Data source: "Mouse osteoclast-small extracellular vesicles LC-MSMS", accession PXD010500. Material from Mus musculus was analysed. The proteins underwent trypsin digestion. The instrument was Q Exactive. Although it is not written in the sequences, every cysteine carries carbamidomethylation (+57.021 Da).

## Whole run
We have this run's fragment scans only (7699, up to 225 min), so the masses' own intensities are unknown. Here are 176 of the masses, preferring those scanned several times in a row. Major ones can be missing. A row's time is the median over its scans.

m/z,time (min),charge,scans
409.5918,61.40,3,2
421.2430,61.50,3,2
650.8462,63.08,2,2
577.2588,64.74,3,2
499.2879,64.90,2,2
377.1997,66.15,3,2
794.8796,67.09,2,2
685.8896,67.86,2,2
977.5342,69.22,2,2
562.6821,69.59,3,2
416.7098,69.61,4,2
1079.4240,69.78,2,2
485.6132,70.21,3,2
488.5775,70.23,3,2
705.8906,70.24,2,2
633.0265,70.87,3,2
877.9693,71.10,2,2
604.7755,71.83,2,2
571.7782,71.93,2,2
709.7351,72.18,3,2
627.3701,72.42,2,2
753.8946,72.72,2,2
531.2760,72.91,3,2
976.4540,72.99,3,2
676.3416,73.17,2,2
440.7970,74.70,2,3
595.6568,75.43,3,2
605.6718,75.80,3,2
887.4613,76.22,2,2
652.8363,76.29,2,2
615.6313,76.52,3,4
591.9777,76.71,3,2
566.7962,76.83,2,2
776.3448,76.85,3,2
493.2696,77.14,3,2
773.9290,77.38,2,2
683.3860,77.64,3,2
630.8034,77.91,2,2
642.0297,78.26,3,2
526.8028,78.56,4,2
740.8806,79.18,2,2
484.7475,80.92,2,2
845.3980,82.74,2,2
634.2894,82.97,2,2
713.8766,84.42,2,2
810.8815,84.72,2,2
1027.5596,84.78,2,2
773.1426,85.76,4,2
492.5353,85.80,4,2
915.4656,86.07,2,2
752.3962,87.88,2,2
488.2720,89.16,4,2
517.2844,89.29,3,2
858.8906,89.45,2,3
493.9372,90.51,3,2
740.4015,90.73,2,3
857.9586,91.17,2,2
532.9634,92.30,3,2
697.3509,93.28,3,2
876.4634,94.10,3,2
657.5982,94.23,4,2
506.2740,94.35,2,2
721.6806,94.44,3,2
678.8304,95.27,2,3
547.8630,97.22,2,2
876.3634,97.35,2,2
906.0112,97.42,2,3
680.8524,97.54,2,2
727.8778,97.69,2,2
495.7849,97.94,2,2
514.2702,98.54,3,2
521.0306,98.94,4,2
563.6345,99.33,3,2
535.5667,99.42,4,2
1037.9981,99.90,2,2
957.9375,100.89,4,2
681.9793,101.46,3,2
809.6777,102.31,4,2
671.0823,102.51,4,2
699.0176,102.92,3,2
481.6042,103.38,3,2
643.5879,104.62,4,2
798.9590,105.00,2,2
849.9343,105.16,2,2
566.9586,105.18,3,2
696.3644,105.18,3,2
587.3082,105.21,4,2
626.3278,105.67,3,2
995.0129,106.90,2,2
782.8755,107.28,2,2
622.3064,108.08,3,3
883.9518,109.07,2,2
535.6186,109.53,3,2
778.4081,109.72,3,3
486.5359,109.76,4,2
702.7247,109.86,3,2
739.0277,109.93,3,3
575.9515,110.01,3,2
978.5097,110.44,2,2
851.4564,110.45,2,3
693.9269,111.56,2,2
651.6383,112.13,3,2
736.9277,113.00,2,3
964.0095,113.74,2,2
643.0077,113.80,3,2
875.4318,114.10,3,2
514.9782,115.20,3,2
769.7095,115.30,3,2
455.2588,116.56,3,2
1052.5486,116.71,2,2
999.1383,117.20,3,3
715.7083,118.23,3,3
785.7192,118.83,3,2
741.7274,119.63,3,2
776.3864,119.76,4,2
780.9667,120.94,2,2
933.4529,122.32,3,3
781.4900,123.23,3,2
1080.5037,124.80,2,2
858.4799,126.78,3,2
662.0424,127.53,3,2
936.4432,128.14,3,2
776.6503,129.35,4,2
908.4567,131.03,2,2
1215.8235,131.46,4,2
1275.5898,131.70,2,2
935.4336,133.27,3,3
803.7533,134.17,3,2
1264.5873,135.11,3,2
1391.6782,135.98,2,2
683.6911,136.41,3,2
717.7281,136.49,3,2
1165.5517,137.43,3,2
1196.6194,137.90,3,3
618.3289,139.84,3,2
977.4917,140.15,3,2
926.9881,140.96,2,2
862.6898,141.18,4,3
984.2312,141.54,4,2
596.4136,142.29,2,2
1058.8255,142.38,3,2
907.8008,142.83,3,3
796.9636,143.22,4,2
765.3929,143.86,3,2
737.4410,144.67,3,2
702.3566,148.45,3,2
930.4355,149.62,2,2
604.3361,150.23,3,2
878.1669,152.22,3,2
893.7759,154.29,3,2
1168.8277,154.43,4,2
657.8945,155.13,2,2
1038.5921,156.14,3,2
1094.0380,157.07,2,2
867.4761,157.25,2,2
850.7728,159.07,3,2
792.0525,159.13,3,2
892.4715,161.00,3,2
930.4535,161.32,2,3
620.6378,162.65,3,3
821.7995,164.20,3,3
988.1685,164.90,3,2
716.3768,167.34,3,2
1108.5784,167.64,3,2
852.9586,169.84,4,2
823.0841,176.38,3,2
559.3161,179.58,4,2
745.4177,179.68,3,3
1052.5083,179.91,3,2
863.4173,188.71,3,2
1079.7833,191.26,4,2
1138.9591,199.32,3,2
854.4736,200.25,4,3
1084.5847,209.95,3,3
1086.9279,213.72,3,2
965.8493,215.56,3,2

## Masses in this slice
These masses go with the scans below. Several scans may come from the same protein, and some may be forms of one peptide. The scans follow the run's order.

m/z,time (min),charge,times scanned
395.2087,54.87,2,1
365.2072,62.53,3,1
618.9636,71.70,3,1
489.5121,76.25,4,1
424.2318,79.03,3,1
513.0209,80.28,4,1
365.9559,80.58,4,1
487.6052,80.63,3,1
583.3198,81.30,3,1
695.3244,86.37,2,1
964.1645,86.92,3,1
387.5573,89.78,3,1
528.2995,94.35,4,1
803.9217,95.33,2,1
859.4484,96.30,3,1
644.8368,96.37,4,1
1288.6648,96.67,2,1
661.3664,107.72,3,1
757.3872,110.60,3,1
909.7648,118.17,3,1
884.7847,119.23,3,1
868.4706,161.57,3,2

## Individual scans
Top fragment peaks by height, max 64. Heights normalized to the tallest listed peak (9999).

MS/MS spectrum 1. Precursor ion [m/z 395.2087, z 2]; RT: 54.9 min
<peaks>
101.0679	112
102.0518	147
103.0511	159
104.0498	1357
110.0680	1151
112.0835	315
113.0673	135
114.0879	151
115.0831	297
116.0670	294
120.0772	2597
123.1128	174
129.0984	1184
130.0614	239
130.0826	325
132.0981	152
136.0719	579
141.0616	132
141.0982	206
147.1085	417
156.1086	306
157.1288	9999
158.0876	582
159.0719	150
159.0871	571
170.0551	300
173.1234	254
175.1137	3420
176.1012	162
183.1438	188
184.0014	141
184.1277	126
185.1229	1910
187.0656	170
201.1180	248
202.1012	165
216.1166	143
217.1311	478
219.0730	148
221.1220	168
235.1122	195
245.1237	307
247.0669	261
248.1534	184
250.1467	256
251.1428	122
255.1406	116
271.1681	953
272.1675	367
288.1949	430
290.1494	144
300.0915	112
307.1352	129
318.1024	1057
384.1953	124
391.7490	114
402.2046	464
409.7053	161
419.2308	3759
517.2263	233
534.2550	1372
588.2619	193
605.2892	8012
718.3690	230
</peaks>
Peptide: ALATDGNK
Match confidence: 0.90
Other candidates: none in contention
Annotated peaks:
m/z 534.2550: y5
m/z 605.2892: y6
m/z 718.3690: y7
m/z 517.2263: y5-NH3
m/z 588.2619: y6-NH3

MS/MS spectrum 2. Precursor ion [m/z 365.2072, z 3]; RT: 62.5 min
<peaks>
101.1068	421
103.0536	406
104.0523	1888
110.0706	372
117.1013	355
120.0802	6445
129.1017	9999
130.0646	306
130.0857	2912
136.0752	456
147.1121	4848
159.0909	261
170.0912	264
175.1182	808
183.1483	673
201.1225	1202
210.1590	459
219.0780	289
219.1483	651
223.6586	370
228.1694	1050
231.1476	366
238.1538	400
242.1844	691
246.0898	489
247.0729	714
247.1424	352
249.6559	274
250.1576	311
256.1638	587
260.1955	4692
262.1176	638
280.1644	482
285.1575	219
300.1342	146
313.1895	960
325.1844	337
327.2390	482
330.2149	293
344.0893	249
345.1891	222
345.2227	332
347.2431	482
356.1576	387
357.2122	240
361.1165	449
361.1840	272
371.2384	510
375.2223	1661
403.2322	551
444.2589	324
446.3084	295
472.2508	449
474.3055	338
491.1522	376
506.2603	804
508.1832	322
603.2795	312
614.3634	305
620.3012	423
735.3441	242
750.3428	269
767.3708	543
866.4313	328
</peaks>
Peptide: VKVFNMDLK
Match confidence: 0.99
Other candidates: none in contention
Annotated peaks:
m/z 147.1121: y1
m/z 260.1955: y2
m/z 375.2223: y3
m/z 506.2603: y4
m/z 620.3012: y5
m/z 767.3708: y6
m/z 866.4313: y7
m/z 228.1694: b2
m/z 327.2390: b3
m/z 474.3055: b4
m/z 129.1017: y1-H2O
m/z 130.0857: y1-NH3
m/z 242.1844: y2-H2O
m/z 357.2122: y3-H2O
m/z 603.2795: y5-NH3
m/z 750.3428: y6-NH3
m/z 210.1590: b2-H2O
m/z 446.3084: a4
m/z 219.0780: int MD-CO
m/z 219.1483: int VF-CO
m/z 246.0898: int NM
m/z 247.0729: int MD
m/z 247.1424: int VF
m/z 262.1176: int FN
m/z 361.1165: int NMD
m/z 361.1840: int VFN
m/z 508.1832: int FNMD
m/z 101.1068: immonium K
m/z 104.0523: immonium M
m/z 120.0802: immonium F

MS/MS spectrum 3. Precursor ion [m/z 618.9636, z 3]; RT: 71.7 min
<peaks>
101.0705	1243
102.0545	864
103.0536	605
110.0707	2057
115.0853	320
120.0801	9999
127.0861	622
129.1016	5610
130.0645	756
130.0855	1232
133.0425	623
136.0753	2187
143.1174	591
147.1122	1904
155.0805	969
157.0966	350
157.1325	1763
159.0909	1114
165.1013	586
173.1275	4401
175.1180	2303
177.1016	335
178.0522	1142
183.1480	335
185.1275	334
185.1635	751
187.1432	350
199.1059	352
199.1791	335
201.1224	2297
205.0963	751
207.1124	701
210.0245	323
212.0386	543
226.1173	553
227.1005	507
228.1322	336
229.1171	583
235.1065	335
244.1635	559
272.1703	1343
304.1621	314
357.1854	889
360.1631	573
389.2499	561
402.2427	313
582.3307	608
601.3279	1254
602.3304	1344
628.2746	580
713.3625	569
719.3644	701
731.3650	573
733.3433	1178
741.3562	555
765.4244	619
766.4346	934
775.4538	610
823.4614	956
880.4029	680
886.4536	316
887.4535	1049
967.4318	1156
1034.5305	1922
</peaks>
Peptide: GDGRQNLFSFDSEVQR
Match confidence: 0.90
Other candidates: none in contention
Annotated peaks:
m/z 175.1180: y1
m/z 402.2427: y3
m/z 733.3433: y6
m/z 880.4029: y7
m/z 967.4318: y8
m/z 628.2746: b6
m/z 741.3562: b7
m/z 713.3625: a7
m/z 101.0705: immonium Q
m/z 102.0545: immonium E
m/z 120.0801: immonium F

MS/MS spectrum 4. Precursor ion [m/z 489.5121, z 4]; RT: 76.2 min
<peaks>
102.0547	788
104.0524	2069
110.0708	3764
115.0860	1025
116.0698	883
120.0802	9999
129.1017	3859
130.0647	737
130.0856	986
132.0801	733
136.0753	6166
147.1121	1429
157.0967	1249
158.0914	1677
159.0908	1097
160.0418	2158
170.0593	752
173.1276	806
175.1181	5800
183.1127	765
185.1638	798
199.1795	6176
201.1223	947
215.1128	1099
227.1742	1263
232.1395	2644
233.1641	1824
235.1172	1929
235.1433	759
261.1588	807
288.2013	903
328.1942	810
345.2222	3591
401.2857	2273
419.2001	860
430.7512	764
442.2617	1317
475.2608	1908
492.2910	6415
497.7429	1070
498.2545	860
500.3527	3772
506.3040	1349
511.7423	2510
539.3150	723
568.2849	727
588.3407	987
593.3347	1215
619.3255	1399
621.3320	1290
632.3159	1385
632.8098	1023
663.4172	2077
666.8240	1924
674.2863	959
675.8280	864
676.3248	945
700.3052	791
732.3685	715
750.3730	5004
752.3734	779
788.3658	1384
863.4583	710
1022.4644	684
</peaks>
Peptide: WRGEGTTPHLQSIFLGR
Match confidence: 0.99
Other candidates: none in contention
Annotated peaks:
m/z 175.1181: y1
m/z 232.1395: y2
m/z 345.2222: y3
m/z 492.2910: y4
m/z 788.3658: b7
m/z 511.7423: b9(2+)
m/z 568.2849: b10(2+)
m/z 632.3159: b11(2+)
m/z 675.8280: b12(2+)
m/z 732.3685: b13(2+)
m/z 158.0914: y1-NH3
m/z 215.1128: y2-NH3
m/z 328.1942: y3-NH3
m/z 475.2608: y4-NH3
m/z 666.8240: b12-H2O(2+)
m/z 173.1276: int SI-CO
m/z 183.1127: int SI-H2O
m/z 201.1223: int SI
m/z 233.1641: int IF-CO
m/z 235.1172: int PH
m/z 261.1588: int IF
m/z 442.2617: int LQSI
m/z 102.0547: immonium E
m/z 110.0708: immonium H
m/z 120.0802: immonium F
m/z 159.0908: immonium W
m/z 676.3248: b12(2+) iso1
Probably mixed in: LIEDFLAR, 2+, precursor 488.78. Ions: b2 227.1742, y4 506.3040, y5 621.3320, y6 750.3730, y7 863.4583

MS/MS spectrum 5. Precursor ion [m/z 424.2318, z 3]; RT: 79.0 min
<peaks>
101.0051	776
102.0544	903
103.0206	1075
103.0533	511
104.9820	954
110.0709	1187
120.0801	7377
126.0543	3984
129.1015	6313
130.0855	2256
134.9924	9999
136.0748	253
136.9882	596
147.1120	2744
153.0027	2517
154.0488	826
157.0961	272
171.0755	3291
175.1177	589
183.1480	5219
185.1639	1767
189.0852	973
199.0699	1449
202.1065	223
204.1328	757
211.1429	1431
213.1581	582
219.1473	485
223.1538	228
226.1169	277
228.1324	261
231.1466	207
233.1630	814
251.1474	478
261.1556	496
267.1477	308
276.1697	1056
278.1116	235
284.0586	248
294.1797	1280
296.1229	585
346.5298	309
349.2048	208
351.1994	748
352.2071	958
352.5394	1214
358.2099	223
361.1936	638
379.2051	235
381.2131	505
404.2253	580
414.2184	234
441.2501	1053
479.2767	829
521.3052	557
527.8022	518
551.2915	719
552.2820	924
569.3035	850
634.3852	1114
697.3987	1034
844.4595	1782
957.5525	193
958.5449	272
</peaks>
Peptide: ESPIFKQFFK
Match confidence: 0.99
Other candidates: none in contention
Annotated peaks:
m/z 147.1120: y1
m/z 294.1797: y2
m/z 441.2501: y3
m/z 569.3035: y4
m/z 697.3987: y5
m/z 349.2048: y5(2+)
m/z 844.4595: y6
m/z 957.5525: y7
m/z 479.2767: y7(2+)
m/z 527.8022: y8(2+)
m/z 352.2071: y8(3+)
m/z 381.2131: y9(3+)
m/z 129.1015: y1-H2O
m/z 130.0855: y1-NH3
m/z 276.1697: y2-H2O
m/z 551.2915: y4-H2O
m/z 552.2820: y4-NH3
m/z 414.2184: y6-NH3(2+)
m/z 199.0699: b2-H2O
m/z 296.1229: b3-H2O
m/z 102.0544: a1
m/z 189.0852: a2
m/z 358.2099: int PIF
m/z 404.2253: int FKQ
m/z 120.0801: immonium F
m/z 352.5394: y8(3+) iso1

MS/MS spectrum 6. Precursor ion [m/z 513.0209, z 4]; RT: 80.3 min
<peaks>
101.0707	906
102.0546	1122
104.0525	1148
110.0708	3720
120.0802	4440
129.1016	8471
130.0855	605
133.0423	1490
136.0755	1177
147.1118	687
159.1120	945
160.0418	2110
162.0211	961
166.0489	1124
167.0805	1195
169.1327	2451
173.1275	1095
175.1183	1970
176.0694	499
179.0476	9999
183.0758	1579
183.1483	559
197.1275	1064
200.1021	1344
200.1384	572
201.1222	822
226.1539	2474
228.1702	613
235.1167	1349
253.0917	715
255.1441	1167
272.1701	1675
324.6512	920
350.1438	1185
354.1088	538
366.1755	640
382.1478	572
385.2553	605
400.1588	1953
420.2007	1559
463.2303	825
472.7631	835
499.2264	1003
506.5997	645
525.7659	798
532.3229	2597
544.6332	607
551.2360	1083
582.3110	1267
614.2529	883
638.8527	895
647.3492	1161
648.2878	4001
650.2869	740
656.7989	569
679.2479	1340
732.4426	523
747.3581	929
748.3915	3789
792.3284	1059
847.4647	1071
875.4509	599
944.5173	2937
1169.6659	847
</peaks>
Peptide: AQMSPHDIPKPVTDFLPR
Match confidence: 0.99
Other candidates: none in contention
Annotated peaks:
m/z 175.1183: y1
m/z 272.1701: y2
m/z 385.2553: y3
m/z 532.3229: y4
m/z 647.3492: y5
m/z 748.3915: y6
m/z 847.4647: y7
m/z 944.5173: y8
m/z 472.7631: y8(2+)
m/z 1169.6659: y10
m/z 544.6332: y14(3+)
m/z 200.1021: b2
m/z 255.1441: y2-NH3
m/z 183.0758: b2-NH3
m/z 350.1438: int PHD
m/z 366.1755: int HDI
m/z 463.2303: int PHDI
m/z 101.0707: immonium Q
m/z 104.0525: immonium M
m/z 110.0708: immonium H
m/z 120.0802: immonium F

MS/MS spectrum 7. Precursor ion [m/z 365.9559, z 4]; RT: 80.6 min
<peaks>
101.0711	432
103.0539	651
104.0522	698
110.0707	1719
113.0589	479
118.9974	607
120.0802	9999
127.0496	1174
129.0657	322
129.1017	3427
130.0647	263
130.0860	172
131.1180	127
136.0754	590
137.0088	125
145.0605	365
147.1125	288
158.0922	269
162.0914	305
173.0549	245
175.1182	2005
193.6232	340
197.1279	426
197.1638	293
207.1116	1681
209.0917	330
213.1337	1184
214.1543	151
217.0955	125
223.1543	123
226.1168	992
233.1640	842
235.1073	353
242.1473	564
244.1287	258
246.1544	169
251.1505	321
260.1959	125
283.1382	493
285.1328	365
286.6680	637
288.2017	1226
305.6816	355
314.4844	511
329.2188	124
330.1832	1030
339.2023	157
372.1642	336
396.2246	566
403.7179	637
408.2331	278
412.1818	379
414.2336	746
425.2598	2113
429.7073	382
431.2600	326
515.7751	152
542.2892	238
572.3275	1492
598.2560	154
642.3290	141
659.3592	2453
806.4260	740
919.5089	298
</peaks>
Peptide: GDKLQLFSFHLR
Match confidence: 0.99
Other candidates: none in contention
Annotated peaks:
m/z 175.1182: y1
m/z 288.2017: y2
m/z 425.2598: y3
m/z 213.1337: y3(2+)
m/z 572.3275: y4
m/z 286.6680: y4(2+)
m/z 659.3592: y5
m/z 330.1832: y5(2+)
m/z 806.4260: y6
m/z 403.7179: y6(2+)
m/z 919.5089: y7
m/z 173.0549: b2
m/z 414.2336: b4
m/z 542.2892: b5
m/z 158.0922: y1-NH3
m/z 408.2331: y3-NH3
m/z 642.3290: y5-NH3
m/z 515.7751: y8-NH3(2+)
m/z 283.1382: b3-H2O
m/z 396.2246: b4-H2O
m/z 145.0605: a2
m/z 207.1116: int FS-CO
m/z 214.1543: int LQ-CO
m/z 217.0955: int FS-H2O
m/z 223.1543: int HL-CO
m/z 235.1073: int FS
m/z 242.1473: int LQ
m/z 244.1287: int DK
m/z 251.1505: int HL
m/z 285.1328: int FH
m/z 372.1642: int SFH
m/z 101.0711: immonium Q
m/z 110.0707: immonium H
m/z 120.0802: immonium F

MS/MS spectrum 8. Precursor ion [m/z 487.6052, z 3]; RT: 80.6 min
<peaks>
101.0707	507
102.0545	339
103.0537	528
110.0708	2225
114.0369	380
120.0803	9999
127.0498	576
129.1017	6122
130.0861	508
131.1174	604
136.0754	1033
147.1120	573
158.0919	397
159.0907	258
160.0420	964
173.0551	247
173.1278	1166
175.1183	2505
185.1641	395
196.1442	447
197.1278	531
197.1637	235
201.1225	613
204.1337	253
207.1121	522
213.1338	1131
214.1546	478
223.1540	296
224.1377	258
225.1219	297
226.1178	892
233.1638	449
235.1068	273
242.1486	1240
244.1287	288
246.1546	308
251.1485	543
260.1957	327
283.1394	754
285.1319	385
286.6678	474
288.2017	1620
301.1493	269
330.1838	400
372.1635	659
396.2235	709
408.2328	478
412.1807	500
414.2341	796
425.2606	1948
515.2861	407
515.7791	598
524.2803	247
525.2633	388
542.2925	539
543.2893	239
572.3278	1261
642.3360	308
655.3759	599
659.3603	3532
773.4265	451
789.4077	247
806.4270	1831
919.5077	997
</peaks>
The same neutral mass as scan 7, at another charge and at about the same time. Shared peaks include scan 7's y3, y3(2+), y4, y4(2+), y5, y5(2+), y6 and y7.
Peptide: GDKLQLFSFHLR
Match confidence: 0.99
Other candidates: none in contention
Annotated peaks:
m/z 175.1183: y1
m/z 288.2017: y2
m/z 425.2606: y3
m/z 213.1338: y3(2+)
m/z 572.3278: y4
m/z 286.6678: y4(2+)
m/z 659.3603: y5
m/z 330.1838: y5(2+)
m/z 806.4270: y6
m/z 919.5077: y7
m/z 173.0551: b2
m/z 301.1493: b3
m/z 414.2341: b4
m/z 542.2925: b5
m/z 655.3759: b6
m/z 158.0919: y1-NH3
m/z 408.2328: y3-NH3
m/z 642.3360: y5-NH3
m/z 789.4077: y6-NH3
m/z 515.2861: y8-H2O(2+)
m/z 515.7791: y8-NH3(2+)
m/z 283.1394: b3-H2O
m/z 396.2235: b4-H2O
m/z 525.2633: b5-NH3
m/z 207.1121: int FS-CO
m/z 214.1546: int LQ-CO
m/z 223.1540: int HL-CO
m/z 235.1068: int FS
m/z 242.1486: int LQ
m/z 244.1287: int DK
m/z 251.1485: int HL
m/z 285.1319: int FH
m/z 372.1635: int SFH
m/z 101.0707: immonium Q
m/z 110.0708: immonium H
m/z 120.0803: immonium F

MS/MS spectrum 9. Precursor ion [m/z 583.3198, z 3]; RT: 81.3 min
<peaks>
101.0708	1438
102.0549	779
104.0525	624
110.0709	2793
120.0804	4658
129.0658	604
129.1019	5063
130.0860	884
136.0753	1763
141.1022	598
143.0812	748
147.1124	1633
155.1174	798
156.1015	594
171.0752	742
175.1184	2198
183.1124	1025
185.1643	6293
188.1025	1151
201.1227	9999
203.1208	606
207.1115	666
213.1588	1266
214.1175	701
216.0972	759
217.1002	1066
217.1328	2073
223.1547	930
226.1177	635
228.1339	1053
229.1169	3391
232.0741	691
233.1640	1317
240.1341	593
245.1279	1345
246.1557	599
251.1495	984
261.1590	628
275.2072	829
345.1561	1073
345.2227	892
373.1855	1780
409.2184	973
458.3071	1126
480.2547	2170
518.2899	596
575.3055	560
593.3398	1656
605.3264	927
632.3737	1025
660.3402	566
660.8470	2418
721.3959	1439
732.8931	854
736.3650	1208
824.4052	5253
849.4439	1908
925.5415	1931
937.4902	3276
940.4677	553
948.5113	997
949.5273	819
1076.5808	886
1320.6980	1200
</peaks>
Peptide: IVNTPFQVLMNSEKK
Match confidence: 0.99
Other candidates: none in contention
Annotated peaks:
m/z 147.1124: y1
m/z 275.2072: y2
m/z 605.3264: y5
m/z 736.3650: y6
m/z 849.4439: y7
m/z 948.5113: y8
m/z 1076.5808: y9
m/z 1320.6980: y11
m/z 660.8470: y11(2+)
m/z 213.1588: b2
m/z 129.1019: y1-H2O
m/z 130.0860: y1-NH3
m/z 185.1643: a2
m/z 373.1855: int PFQ
m/z 101.0708: immonium Q
m/z 102.0549: immonium E
m/z 104.0525: immonium M
m/z 120.0804: immonium F

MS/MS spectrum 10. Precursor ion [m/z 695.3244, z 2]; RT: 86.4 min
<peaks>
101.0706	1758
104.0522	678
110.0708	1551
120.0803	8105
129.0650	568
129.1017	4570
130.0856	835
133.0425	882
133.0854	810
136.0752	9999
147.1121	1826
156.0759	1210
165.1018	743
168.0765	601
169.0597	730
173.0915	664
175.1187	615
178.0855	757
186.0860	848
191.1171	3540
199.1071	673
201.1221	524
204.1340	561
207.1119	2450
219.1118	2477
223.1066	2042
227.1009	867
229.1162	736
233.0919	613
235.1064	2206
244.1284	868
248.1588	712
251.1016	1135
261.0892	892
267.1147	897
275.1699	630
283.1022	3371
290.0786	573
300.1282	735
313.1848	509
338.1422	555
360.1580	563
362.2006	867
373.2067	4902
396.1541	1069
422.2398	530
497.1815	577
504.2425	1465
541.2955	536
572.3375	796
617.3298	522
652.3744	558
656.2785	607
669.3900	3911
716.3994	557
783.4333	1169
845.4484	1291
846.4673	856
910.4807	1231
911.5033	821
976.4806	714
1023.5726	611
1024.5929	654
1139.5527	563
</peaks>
Peptide: YSYMEVIMPEK
Match confidence: 0.99
Other candidates: none in contention
Annotated peaks:
m/z 147.1121: y1
m/z 373.2067: y3
m/z 504.2425: y4
m/z 617.3298: y5
m/z 716.3994: y6
m/z 845.4484: y7
m/z 976.4806: y8
m/z 1139.5527: y9
m/z 251.1016: b2
m/z 129.1017: y1-H2O
m/z 130.0856: y1-NH3
m/z 233.0919: b2-H2O
m/z 396.1541: b3-H2O
m/z 223.1066: a2
m/z 360.1580: int MEV
m/z 104.0522: immonium M
m/z 136.0752: immonium Y
Probably mixed in: QGNMTAALQAALKNPPINTK, 3+, precursor 694.38. Ions: b2 186.0860, y2 248.1588, b3 300.1282, y3 362.2006, y5 572.3375, y6 669.3900, y7 783.4333

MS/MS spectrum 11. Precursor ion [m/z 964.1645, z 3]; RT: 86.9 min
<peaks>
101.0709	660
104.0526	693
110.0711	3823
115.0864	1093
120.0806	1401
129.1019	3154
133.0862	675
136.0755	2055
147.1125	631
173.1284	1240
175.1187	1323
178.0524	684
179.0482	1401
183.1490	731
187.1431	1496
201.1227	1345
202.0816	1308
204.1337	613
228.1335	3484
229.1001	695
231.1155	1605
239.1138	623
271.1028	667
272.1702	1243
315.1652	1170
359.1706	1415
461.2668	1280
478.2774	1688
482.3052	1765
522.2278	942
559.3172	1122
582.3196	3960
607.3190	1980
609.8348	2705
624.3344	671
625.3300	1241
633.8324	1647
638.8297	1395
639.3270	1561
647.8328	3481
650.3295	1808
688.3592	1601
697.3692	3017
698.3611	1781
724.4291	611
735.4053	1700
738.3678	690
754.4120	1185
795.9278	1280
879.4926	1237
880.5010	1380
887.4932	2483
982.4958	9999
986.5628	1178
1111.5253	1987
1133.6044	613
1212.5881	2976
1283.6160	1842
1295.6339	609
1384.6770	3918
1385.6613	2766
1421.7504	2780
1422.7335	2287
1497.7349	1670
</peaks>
Peptide: GAVLHEKPMTVMVLTATEPFNYKEGK
Match confidence: 0.99
Other candidates: none in contention
Annotated peaks:
m/z 147.1125: y1
m/z 204.1337: y2
m/z 461.2668: y4
m/z 624.3344: y5
m/z 738.3678: y6
m/z 982.4958: y8
m/z 1111.5253: y9
m/z 1212.5881: y10
m/z 1283.6160: y11
m/z 1384.6770: y12
m/z 1497.7349: y13
m/z 228.1335: b3
m/z 478.2774: b5
m/z 607.3190: b6
m/z 735.4053: b7
m/z 582.3196: b11(2+)
m/z 647.8328: b12(2+)
m/z 697.3692: b13(2+)
m/z 129.1019: y1-H2O
m/z 315.1652: y3-H2O
m/z 638.8297: b12-H2O(2+)
m/z 639.3270: b12-NH3(2+)
m/z 688.3592: b13-H2O(2+)
m/z 795.9278: b15-NH3(2+)
m/z 101.0709: a2
m/z 173.1284: int TV-CO
m/z 201.1227: int TV
m/z 229.1001: int PM
m/z 231.1155: int VM
m/z 359.1706: int PFN
m/z 650.3295: int PFNYK
m/z 104.0526: immonium M
m/z 110.0711: immonium H
m/z 120.0806: immonium F
m/z 136.0755: immonium Y

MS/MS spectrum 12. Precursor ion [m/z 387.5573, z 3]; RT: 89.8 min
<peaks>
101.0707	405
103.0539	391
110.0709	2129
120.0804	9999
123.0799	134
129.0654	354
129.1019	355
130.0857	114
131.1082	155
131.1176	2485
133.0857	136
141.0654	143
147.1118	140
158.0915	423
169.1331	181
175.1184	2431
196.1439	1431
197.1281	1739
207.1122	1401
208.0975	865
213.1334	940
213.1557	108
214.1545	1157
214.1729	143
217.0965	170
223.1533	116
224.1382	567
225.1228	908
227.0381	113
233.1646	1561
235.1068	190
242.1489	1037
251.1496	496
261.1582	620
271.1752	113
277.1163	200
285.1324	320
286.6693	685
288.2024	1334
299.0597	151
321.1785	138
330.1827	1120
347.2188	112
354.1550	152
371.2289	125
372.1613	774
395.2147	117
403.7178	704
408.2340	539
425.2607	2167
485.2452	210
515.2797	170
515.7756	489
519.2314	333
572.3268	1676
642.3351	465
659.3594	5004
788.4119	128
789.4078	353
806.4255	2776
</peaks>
Compared with scan 8, this peptide measures about 300.14 Da lighter. Shared peaks include that scan's y2, y3, y3(2+), y4, y4(2+), y5, y5(2+) and y6. Moved by the same mass: that scan's b5 to 242.1489 (b2 here).
Peptide: LQLFSFHLR
Match confidence: 0.99
Other candidates: none in contention
Annotated peaks:
m/z 175.1184: y1
m/z 288.2024: y2
m/z 425.2607: y3
m/z 213.1334: y3(2+)
m/z 572.3268: y4
m/z 286.6693: y4(2+)
m/z 659.3594: y5
m/z 330.1827: y5(2+)
m/z 806.4255: y6
m/z 403.7178: y6(2+)
m/z 242.1489: b2
m/z 158.0915: y1-NH3
m/z 271.1752: y2-NH3
m/z 408.2340: y3-NH3
m/z 642.3351: y5-NH3
m/z 321.1785: y5-H2O(2+)
m/z 788.4119: y6-H2O
m/z 789.4078: y6-NH3
m/z 515.2797: y8-H2O(2+)
m/z 515.7756: y8-NH3(2+)
m/z 224.1382: b2-H2O
m/z 225.1228: b2-NH3
m/z 214.1545: a2
m/z 207.1122: int FS-CO
m/z 217.0965: int FS-H2O
m/z 223.1533: int HL-CO
m/z 233.1646: int LF-CO
m/z 235.1068: int FS
m/z 251.1496: int HL
m/z 261.1582: int LF
m/z 285.1324: int FH
m/z 485.2452: int SFHL
m/z 519.2314: int FSFH
m/z 101.0707: immonium Q
m/z 110.0709: immonium H
m/z 120.0804: immonium F

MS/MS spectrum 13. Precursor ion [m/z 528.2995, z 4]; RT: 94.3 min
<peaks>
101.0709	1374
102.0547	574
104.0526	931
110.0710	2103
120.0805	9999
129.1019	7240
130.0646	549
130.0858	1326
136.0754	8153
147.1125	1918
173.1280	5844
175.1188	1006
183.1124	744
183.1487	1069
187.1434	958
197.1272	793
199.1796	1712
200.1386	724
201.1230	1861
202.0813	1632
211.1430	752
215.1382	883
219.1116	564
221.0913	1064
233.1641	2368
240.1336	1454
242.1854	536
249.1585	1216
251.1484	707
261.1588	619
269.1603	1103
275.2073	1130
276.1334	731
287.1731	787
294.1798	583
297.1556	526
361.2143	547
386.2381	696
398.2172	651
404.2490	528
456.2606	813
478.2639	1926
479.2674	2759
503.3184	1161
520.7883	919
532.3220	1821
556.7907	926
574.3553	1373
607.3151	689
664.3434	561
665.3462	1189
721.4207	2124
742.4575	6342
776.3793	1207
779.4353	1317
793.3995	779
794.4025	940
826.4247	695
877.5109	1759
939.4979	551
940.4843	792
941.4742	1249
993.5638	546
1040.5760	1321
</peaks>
Peptide: IKELDSGTLIYGVFAVEKK
Match confidence: 0.99
Other candidates: none in contention
Annotated peaks:
m/z 147.1125: y1
m/z 275.2073: y2
m/z 404.2490: y3
m/z 503.3184: y4
m/z 574.3553: y5
m/z 721.4207: y6
m/z 361.2143: y6(2+)
m/z 877.5109: y8
m/z 1040.5760: y9
m/z 520.7883: y9(2+)
m/z 242.1854: b2
m/z 479.2674: b9(2+)
m/z 129.1019: y1-H2O
m/z 130.0858: y1-NH3
m/z 386.2381: y3-H2O
m/z 826.4247: b8-H2O
m/z 102.0547: immonium E
m/z 120.0805: immonium F
m/z 136.0754: immonium Y

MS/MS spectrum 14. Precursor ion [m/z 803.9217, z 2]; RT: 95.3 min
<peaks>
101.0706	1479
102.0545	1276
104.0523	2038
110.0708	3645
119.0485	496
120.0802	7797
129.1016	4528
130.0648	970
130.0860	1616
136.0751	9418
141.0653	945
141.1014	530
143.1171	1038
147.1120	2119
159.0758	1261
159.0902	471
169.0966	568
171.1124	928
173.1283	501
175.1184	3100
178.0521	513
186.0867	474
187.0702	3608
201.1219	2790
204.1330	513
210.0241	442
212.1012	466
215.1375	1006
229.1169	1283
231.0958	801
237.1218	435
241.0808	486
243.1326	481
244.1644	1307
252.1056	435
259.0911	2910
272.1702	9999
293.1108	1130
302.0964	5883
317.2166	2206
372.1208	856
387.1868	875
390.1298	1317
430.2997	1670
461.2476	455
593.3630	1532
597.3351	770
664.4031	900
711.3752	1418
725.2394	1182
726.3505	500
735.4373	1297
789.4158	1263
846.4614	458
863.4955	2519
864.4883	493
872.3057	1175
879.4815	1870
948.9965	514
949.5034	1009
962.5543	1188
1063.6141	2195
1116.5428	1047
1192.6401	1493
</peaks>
Peptide: GEDLETVQAAYLGLK
Match confidence: 0.99
Other candidates: none in contention
Annotated peaks:
m/z 147.1120: y1
m/z 317.2166: y3
m/z 430.2997: y4
m/z 593.3630: y5
m/z 664.4031: y6
m/z 735.4373: y7
m/z 863.4955: y8
m/z 962.5543: y9
m/z 1063.6141: y10
m/z 1192.6401: y11
m/z 187.0702: b2
m/z 302.0964: b3
m/z 129.1016: y1-H2O
m/z 130.0860: y1-NH3
m/z 846.4614: y8-NH3
m/z 159.0758: a2
m/z 101.0706: immonium Q
m/z 102.0545: immonium E
m/z 136.0751: immonium Y

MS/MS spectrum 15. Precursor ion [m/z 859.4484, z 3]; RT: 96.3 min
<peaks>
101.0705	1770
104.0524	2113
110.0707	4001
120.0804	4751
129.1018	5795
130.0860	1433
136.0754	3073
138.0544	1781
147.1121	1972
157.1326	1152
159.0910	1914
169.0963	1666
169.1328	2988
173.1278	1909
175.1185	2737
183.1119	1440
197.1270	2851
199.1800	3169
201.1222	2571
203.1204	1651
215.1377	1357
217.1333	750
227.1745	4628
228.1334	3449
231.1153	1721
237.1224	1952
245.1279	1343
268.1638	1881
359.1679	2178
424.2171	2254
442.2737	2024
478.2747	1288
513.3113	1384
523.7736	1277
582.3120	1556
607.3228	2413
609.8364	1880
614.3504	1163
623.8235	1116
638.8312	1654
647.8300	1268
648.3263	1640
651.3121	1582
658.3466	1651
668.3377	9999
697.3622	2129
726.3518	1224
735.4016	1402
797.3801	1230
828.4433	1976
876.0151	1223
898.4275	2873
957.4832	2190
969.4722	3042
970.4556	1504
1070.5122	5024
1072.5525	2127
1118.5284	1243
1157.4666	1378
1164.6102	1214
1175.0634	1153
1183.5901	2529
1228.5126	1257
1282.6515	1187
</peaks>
Compared with scan 11, the neutral mass is about 314.15 Da lighter. The peaks in common include scan 11's b3, b5, b6, b11(2+), b12(2+), b13(2+) and y1. Shifted by that mass: that scan's y6 to 424.2171 (y3 here), y8 to 668.3377 (y5 here), y9 to 797.3801 (y6 here), y10 to 898.4275 (y7 here), y11 to 969.4722 (y8 here).
Peptide: GAVLHEKPMTVMVLTATEPFNYK
Match confidence: 0.99
Other candidates: none in contention
Annotated peaks:
m/z 147.1121: y1
m/z 424.2171: y3
m/z 668.3377: y5
m/z 797.3801: y6
m/z 898.4275: y7
m/z 969.4722: y8
m/z 1070.5122: y9
m/z 1183.5901: y10
m/z 1282.6515: y11
m/z 228.1334: b3
m/z 478.2747: b5
m/z 607.3228: b6
m/z 582.3120: b11(2+)
m/z 647.8300: b12(2+)
m/z 697.3622: b13(2+)
m/z 129.1018: y1-H2O
m/z 130.0860: y1-NH3
m/z 651.3121: y5-NH3
m/z 523.7736: b10-H2O(2+)
m/z 638.8312: b12-H2O(2+)
m/z 101.0705: a2
m/z 173.1278: int TV-CO
m/z 183.1119: int TV-H2O
m/z 197.1270: int LT-H2O
m/z 201.1222: int TV
m/z 203.1204: int VM-CO
m/z 215.1377: int LT
m/z 217.1333: int PF-CO
m/z 231.1153: int VM
m/z 245.1279: int PF
m/z 359.1679: int PFN
m/z 104.0524: immonium M
m/z 110.0707: immonium H
m/z 120.0804: immonium F
m/z 136.0754: immonium Y
m/z 648.3263: b12(2+) iso1

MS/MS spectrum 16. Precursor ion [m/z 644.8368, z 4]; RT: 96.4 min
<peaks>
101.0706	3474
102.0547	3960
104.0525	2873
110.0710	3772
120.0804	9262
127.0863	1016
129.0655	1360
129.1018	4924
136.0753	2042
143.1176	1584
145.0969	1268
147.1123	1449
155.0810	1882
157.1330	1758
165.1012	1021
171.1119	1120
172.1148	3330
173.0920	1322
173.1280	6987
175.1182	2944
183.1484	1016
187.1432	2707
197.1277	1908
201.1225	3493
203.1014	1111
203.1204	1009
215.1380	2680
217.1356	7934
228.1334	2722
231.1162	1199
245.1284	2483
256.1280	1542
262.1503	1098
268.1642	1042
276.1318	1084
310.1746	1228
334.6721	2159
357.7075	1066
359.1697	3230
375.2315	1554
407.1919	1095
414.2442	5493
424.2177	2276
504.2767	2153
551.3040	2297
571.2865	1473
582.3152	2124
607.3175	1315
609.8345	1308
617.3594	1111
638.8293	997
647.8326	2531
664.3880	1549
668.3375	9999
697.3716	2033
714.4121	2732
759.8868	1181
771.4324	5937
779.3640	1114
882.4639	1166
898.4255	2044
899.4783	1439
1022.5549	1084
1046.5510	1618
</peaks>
The same neutral mass as scan 15, at another charge and at about the same time. Shared peaks include scan 15's b6, b11(2+), b12(2+), b13(2+), y1, y3, y5 and y7.
Peptide: GAVLHEKPMTVMVLTATEPFNYK
Match confidence: 0.99
Other candidates: none in contention
Annotated peaks:
m/z 147.1123: y1
m/z 310.1746: y2
m/z 424.2177: y3
m/z 571.2865: y4
m/z 668.3375: y5
m/z 334.6721: y5(2+)
m/z 898.4255: y7
m/z 129.0655: b2
m/z 228.1334: b3
m/z 607.3175: b6
m/z 582.3152: b11(2+)
m/z 647.8326: b12(2+)
m/z 697.3716: b13(2+)
m/z 129.1018: y1-H2O
m/z 407.1919: y3-NH3
m/z 779.3640: y6-H2O
m/z 638.8293: b12-H2O(2+)
m/z 101.0706: a2
m/z 359.1697: int PFN
m/z 102.0547: immonium E
m/z 104.0525: immonium M
m/z 110.0710: immonium H
m/z 120.0804: immonium F
m/z 136.0753: immonium Y

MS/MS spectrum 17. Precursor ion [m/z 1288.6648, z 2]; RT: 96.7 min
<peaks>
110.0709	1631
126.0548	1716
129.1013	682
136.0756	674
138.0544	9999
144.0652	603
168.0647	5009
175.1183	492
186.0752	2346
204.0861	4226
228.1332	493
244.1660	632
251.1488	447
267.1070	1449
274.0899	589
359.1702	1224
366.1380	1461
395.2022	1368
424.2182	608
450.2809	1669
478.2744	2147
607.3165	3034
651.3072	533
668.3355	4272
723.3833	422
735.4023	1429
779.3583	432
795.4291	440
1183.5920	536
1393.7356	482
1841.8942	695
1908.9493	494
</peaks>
The same neutral mass as scan 16, in a different charge state and at about the same time. Recurring here: scan 16's b3, b6, y3 and y5.
Peptide: GAVLHEKPMTVMVLTATEPFNYK
Match confidence: 0.90
Other candidates: none in contention
Annotated peaks:
m/z 424.2182: y3
m/z 668.3355: y5
m/z 1183.5920: y10
m/z 1841.8942: y16
m/z 228.1332: b3
m/z 478.2744: b5
m/z 607.3165: b6
m/z 1393.7356: b13
m/z 129.1013: y1-H2O
m/z 651.3072: y5-NH3
m/z 795.4291: b15-H2O(2+)
m/z 450.2809: a5
m/z 359.1702: int PFN
m/z 395.2022: int HEK
m/z 110.0709: immonium H
m/z 136.0756: immonium Y

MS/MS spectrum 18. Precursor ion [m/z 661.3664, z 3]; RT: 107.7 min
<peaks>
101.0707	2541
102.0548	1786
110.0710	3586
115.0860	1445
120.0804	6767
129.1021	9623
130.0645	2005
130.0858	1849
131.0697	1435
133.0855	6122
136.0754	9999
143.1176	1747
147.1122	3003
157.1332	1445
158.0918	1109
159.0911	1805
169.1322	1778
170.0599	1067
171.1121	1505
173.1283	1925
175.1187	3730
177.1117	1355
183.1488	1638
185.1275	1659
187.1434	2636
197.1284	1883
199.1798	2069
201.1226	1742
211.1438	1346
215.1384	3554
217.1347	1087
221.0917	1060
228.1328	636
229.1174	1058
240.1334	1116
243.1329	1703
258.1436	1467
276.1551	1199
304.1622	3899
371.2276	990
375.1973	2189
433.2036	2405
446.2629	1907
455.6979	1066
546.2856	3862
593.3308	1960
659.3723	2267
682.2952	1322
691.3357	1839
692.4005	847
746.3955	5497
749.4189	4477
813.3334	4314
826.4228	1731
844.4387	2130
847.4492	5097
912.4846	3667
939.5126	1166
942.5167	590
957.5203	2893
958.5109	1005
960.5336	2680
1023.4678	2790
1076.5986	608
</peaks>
Compared with scan 13, this peptide measures about 128.09 Da lighter. Shared peaks include scan 13's y1. Moved by the same mass: scan 13's y3 to 276.1551 (y2 here), y5 to 446.2629 (y4 here), y6 to 593.3308 (y5 here), y8 to 749.4189 (y7 here), y9 to 912.4846 (y8 here).
Peptide: IKELDSGTLIYGVFAVEK
Match confidence: 0.99
Other candidates: none in contention
Annotated peaks:
m/z 147.1122: y1
m/z 276.1551: y2
m/z 446.2629: y4
m/z 593.3308: y5
m/z 692.4005: y6
m/z 749.4189: y7
m/z 912.4846: y8
m/z 371.2276: b3
m/z 844.4387: b8
m/z 957.5203: b9
m/z 129.1021: y1-H2O
m/z 130.0858: y1-NH3
m/z 258.1436: y2-H2O
m/z 177.1117: b3-H2O(2+)
m/z 826.4228: b8-H2O
m/z 939.5126: b9-H2O
m/z 102.0548: immonium E
m/z 120.0804: immonium F
m/z 136.0754: immonium Y
Probably mixed in: IAAEHCMPLLTSLLEER, 3+, precursor 661.67. Ions: y1 175.1187, b2 185.1275, y2 304.1622, y3 433.2036, y4 546.2856, y5 659.3723, b6 682.2952, b7 813.3334, y7 847.4492, y8 960.5336, b9 1023.4678

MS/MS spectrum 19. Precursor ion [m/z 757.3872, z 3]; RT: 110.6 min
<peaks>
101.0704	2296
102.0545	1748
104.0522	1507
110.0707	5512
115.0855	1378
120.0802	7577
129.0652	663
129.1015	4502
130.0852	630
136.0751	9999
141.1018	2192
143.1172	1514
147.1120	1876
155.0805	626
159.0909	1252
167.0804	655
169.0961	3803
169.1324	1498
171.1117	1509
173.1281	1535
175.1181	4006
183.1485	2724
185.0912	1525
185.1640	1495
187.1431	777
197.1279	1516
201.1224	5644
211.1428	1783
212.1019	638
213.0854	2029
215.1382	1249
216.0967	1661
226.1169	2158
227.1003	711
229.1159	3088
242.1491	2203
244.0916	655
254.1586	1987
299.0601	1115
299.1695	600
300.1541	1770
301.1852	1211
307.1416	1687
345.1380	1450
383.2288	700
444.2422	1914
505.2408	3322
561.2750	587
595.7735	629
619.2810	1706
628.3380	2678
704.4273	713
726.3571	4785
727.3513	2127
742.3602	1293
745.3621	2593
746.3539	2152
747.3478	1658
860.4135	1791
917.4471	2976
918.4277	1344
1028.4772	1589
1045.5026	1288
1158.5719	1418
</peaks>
Peptide: TNELGDGGVGLVLQGLQNPTCK
Match confidence: 0.99
Other candidates: none in contention
Annotated peaks:
m/z 147.1120: y1
m/z 307.1416: y2
m/z 505.2408: y4
m/z 619.2810: y5
m/z 747.3478: y6
m/z 917.4471: y8
m/z 1045.5026: y9
m/z 216.0967: b2
m/z 345.1380: b3
m/z 129.1015: y1-H2O
m/z 130.0852: y1-NH3
m/z 1028.4772: y9-NH3
m/z 101.0704: immonium Q
m/z 102.0545: immonium E

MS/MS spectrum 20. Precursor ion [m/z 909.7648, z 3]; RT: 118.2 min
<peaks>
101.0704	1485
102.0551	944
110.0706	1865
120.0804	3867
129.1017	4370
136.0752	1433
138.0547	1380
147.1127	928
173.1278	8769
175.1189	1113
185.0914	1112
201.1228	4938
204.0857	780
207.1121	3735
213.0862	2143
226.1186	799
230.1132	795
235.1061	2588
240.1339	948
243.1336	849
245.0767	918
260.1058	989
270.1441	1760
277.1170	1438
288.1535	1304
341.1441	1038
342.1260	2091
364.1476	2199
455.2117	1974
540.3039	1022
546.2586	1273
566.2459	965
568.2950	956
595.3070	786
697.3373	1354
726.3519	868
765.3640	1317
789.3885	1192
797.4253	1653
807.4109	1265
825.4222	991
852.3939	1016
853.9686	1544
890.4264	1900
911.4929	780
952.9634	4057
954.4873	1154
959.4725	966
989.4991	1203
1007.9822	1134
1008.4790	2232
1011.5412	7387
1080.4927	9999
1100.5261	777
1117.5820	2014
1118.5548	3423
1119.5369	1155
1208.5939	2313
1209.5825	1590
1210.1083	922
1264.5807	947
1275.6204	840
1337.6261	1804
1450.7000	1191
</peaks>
Peptide: SLSFEMQPDELLEKPMSPMQYAR
Match confidence: 0.90
Other candidates: none in contention
Annotated peaks:
m/z 175.1189: y1
m/z 765.3640: y6
m/z 852.3939: y7
m/z 1080.4927: y9
m/z 1208.5939: y10
m/z 1337.6261: y11
m/z 1450.7000: y12
m/z 952.9634: y16(2+)
m/z 201.1228: b2
m/z 288.1535: b3
m/z 1007.9822: y17-H2O(2+)
m/z 1008.4790: y17-NH3(2+)
m/z 270.1441: b3-H2O
m/z 546.2586: b5-H2O
m/z 173.1278: a2
m/z 185.0914: int SP
m/z 207.1121: int SF-CO
m/z 213.0862: int PD
m/z 226.1186: int QP
m/z 235.1061: int SF
m/z 243.1336: int EL
m/z 245.0767: int DE
m/z 260.1058: int MQ
m/z 277.1170: int FE
m/z 341.1441: int QPD
m/z 342.1260: int PDE
m/z 364.1476: int SFE
m/z 455.2117: int PDEL
m/z 568.2950: int PDELL
m/z 697.3373: int PDELLE
m/z 101.0704: immonium Q
m/z 102.0551: immonium E
m/z 120.0804: immonium F
m/z 136.0752: immonium Y

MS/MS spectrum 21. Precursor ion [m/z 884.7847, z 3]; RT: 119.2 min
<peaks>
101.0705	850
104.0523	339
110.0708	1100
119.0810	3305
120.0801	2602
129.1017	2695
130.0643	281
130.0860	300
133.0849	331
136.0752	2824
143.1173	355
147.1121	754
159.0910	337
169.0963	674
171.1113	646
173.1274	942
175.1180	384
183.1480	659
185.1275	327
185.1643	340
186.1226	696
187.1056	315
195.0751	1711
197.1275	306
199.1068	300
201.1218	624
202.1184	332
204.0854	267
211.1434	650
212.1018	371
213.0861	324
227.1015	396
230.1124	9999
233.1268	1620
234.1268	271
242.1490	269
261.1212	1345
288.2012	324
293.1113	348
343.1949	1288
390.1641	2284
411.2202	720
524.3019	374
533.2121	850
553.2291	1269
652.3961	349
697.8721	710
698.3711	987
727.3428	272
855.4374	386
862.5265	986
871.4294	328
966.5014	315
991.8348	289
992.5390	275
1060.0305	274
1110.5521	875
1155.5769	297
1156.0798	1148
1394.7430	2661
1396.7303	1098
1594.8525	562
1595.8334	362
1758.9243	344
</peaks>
Peptide: TQLPYEYYSLPFCQPIKITYK
Match confidence: 0.90
Other candidates: none in contention
Annotated peaks:
m/z 147.1121: y1
m/z 411.2202: y3
m/z 524.3019: y4
m/z 652.3961: y5
m/z 862.5265: y7
m/z 1394.7430: y11
m/z 697.8721: y11(2+)
m/z 1594.8525: y13
m/z 1155.5769: y18(2+)
m/z 230.1124: b2
m/z 343.1949: b3
m/z 129.1017: y1-H2O
m/z 130.0860: y1-NH3
m/z 212.1018: b2-H2O
m/z 213.0861: b2-NH3
m/z 202.1184: a2
m/z 173.1274: int SL-CO
m/z 183.1480: int LP-CO
m/z 201.1218: int SL
m/z 211.1434: int LP
m/z 233.1268: int PY-CO
m/z 242.1490: int QL
m/z 261.1212: int PY
m/z 293.1113: int YE
m/z 390.1641: int PYE
m/z 533.2121: int PFCQ
m/z 101.0705: immonium Q
m/z 120.0801: immonium F
m/z 136.0752: immonium Y
m/z 698.3711: y11(2+) iso1

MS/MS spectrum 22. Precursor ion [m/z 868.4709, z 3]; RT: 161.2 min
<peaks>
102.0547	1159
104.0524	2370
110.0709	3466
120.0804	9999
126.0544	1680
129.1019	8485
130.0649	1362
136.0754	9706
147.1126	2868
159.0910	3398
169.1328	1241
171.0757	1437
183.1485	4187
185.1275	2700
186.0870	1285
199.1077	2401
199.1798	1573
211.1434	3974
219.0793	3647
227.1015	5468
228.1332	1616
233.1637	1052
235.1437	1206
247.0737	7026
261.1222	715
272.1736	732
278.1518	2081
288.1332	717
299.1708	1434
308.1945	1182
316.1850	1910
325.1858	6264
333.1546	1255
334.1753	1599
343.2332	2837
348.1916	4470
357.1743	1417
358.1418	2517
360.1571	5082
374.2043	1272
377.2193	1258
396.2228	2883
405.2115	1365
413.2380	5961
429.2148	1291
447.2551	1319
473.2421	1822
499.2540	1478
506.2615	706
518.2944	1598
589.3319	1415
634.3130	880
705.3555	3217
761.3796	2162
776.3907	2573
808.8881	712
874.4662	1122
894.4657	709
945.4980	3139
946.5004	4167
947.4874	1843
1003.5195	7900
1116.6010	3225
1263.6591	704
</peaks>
Peptide: LAYVAAGDLAPINAFIGGLAAQEVMK
Match confidence: 0.99
Other candidates: none in contention
Annotated peaks:
m/z 147.1126: y1
m/z 278.1518: y2
m/z 377.2193: y3
m/z 506.2615: y4
m/z 634.3130: y5
m/z 705.3555: y6
m/z 776.3907: y7
m/z 946.5004: y9
m/z 1003.5195: y10
m/z 1116.6010: y11
m/z 1263.6591: y12
m/z 185.1275: b2
m/z 348.1916: b3
m/z 447.2551: b4
m/z 518.2944: b5
m/z 589.3319: b6
m/z 761.3796: b8
m/z 874.4662: b9
m/z 945.4980: b10
m/z 129.1019: y1-H2O
m/z 261.1222: y2-NH3
m/z 183.1485: int PI-CO
m/z 186.0870: int NA
m/z 211.1434: int PI
m/z 228.1332: int IN
m/z 299.1708: int INA
m/z 325.1858: int PIN
m/z 333.1546: int NAF
m/z 334.1753: int AYV
m/z 357.1743: int QEV
m/z 360.1571: int EVM
m/z 396.2228: int APIN
m/z 405.2115: int AYVA
m/z 102.0547: immonium E
m/z 104.0524: immonium M
m/z 120.0804: immonium F
m/z 136.0754: immonium Y

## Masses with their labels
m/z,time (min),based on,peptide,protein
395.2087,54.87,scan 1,ALATDGNK,Ifrd1
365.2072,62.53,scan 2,VKVFNMDLK,Ifi202
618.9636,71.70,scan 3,GDGRQNLFSFDSEVQR,Dock11
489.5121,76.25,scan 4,WRGEGTTPHLQSIFLGR,Bst1
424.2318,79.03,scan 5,ESPIFKQFFK,Capg
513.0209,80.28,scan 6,AQMSPHDIPKPVTDFLPR,Lrrc25
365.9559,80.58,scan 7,GDKLQLFSFHLR,Ifi202
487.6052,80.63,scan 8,GDKLQLFSFHLR,Ifi202
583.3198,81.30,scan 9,IVNTPFQVLMNSEKK,Tm9sf4
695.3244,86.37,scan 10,YSYMEVIMPEK,Ifi202
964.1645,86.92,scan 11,GAVLHEKPMTVMVLTATEPFNYKEGK,Ifi202
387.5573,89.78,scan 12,LQLFSFHLR,Ifi202
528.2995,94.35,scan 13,IKELDSGTLIYGVFAVEKK,Ifi202
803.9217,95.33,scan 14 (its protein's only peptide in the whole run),GEDLETVQAAYLGLK,Susd3 (rests on one peptide)
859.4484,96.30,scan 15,GAVLHEKPMTVMVLTATEPFNYK,Ifi202
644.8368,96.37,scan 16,GAVLHEKPMTVMVLTATEPFNYK,Ifi202
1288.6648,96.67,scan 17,GAVLHEKPMTVMVLTATEPFNYK,Ifi202
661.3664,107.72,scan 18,IKELDSGTLIYGVFAVEK,Ifi202
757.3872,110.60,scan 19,TNELGDGGVGLVLQGLQNPTCK,Rnh1
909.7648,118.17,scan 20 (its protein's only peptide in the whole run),SLSFEMQPDELLEKPMSPMQYAR,Ivns1abp (rests on one peptide)
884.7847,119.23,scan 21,TQLPYEYYSLPFCQPIKITYK,Tm9sf4
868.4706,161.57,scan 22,LAYVAAGDLAPINAFIGGLAAQEVMK,Uba1

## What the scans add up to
- Scans 2, 7, 8, 10, 11, 12, 13, 15, 16, 17 and 18: 8 peptides of Interferon-activable protein 202 (Ifi202, Q9R002). These scans cover residues 54-79, 96-104, 161-179, 213-224 and 435-445 of its 445 residues.
- Scans 9 and 21: 2 peptides of Transmembrane 9 superfamily member 4 (Tm9sf4, Q8BH24). These scans cover residues 52-72 and 85-99 of its 643 residues.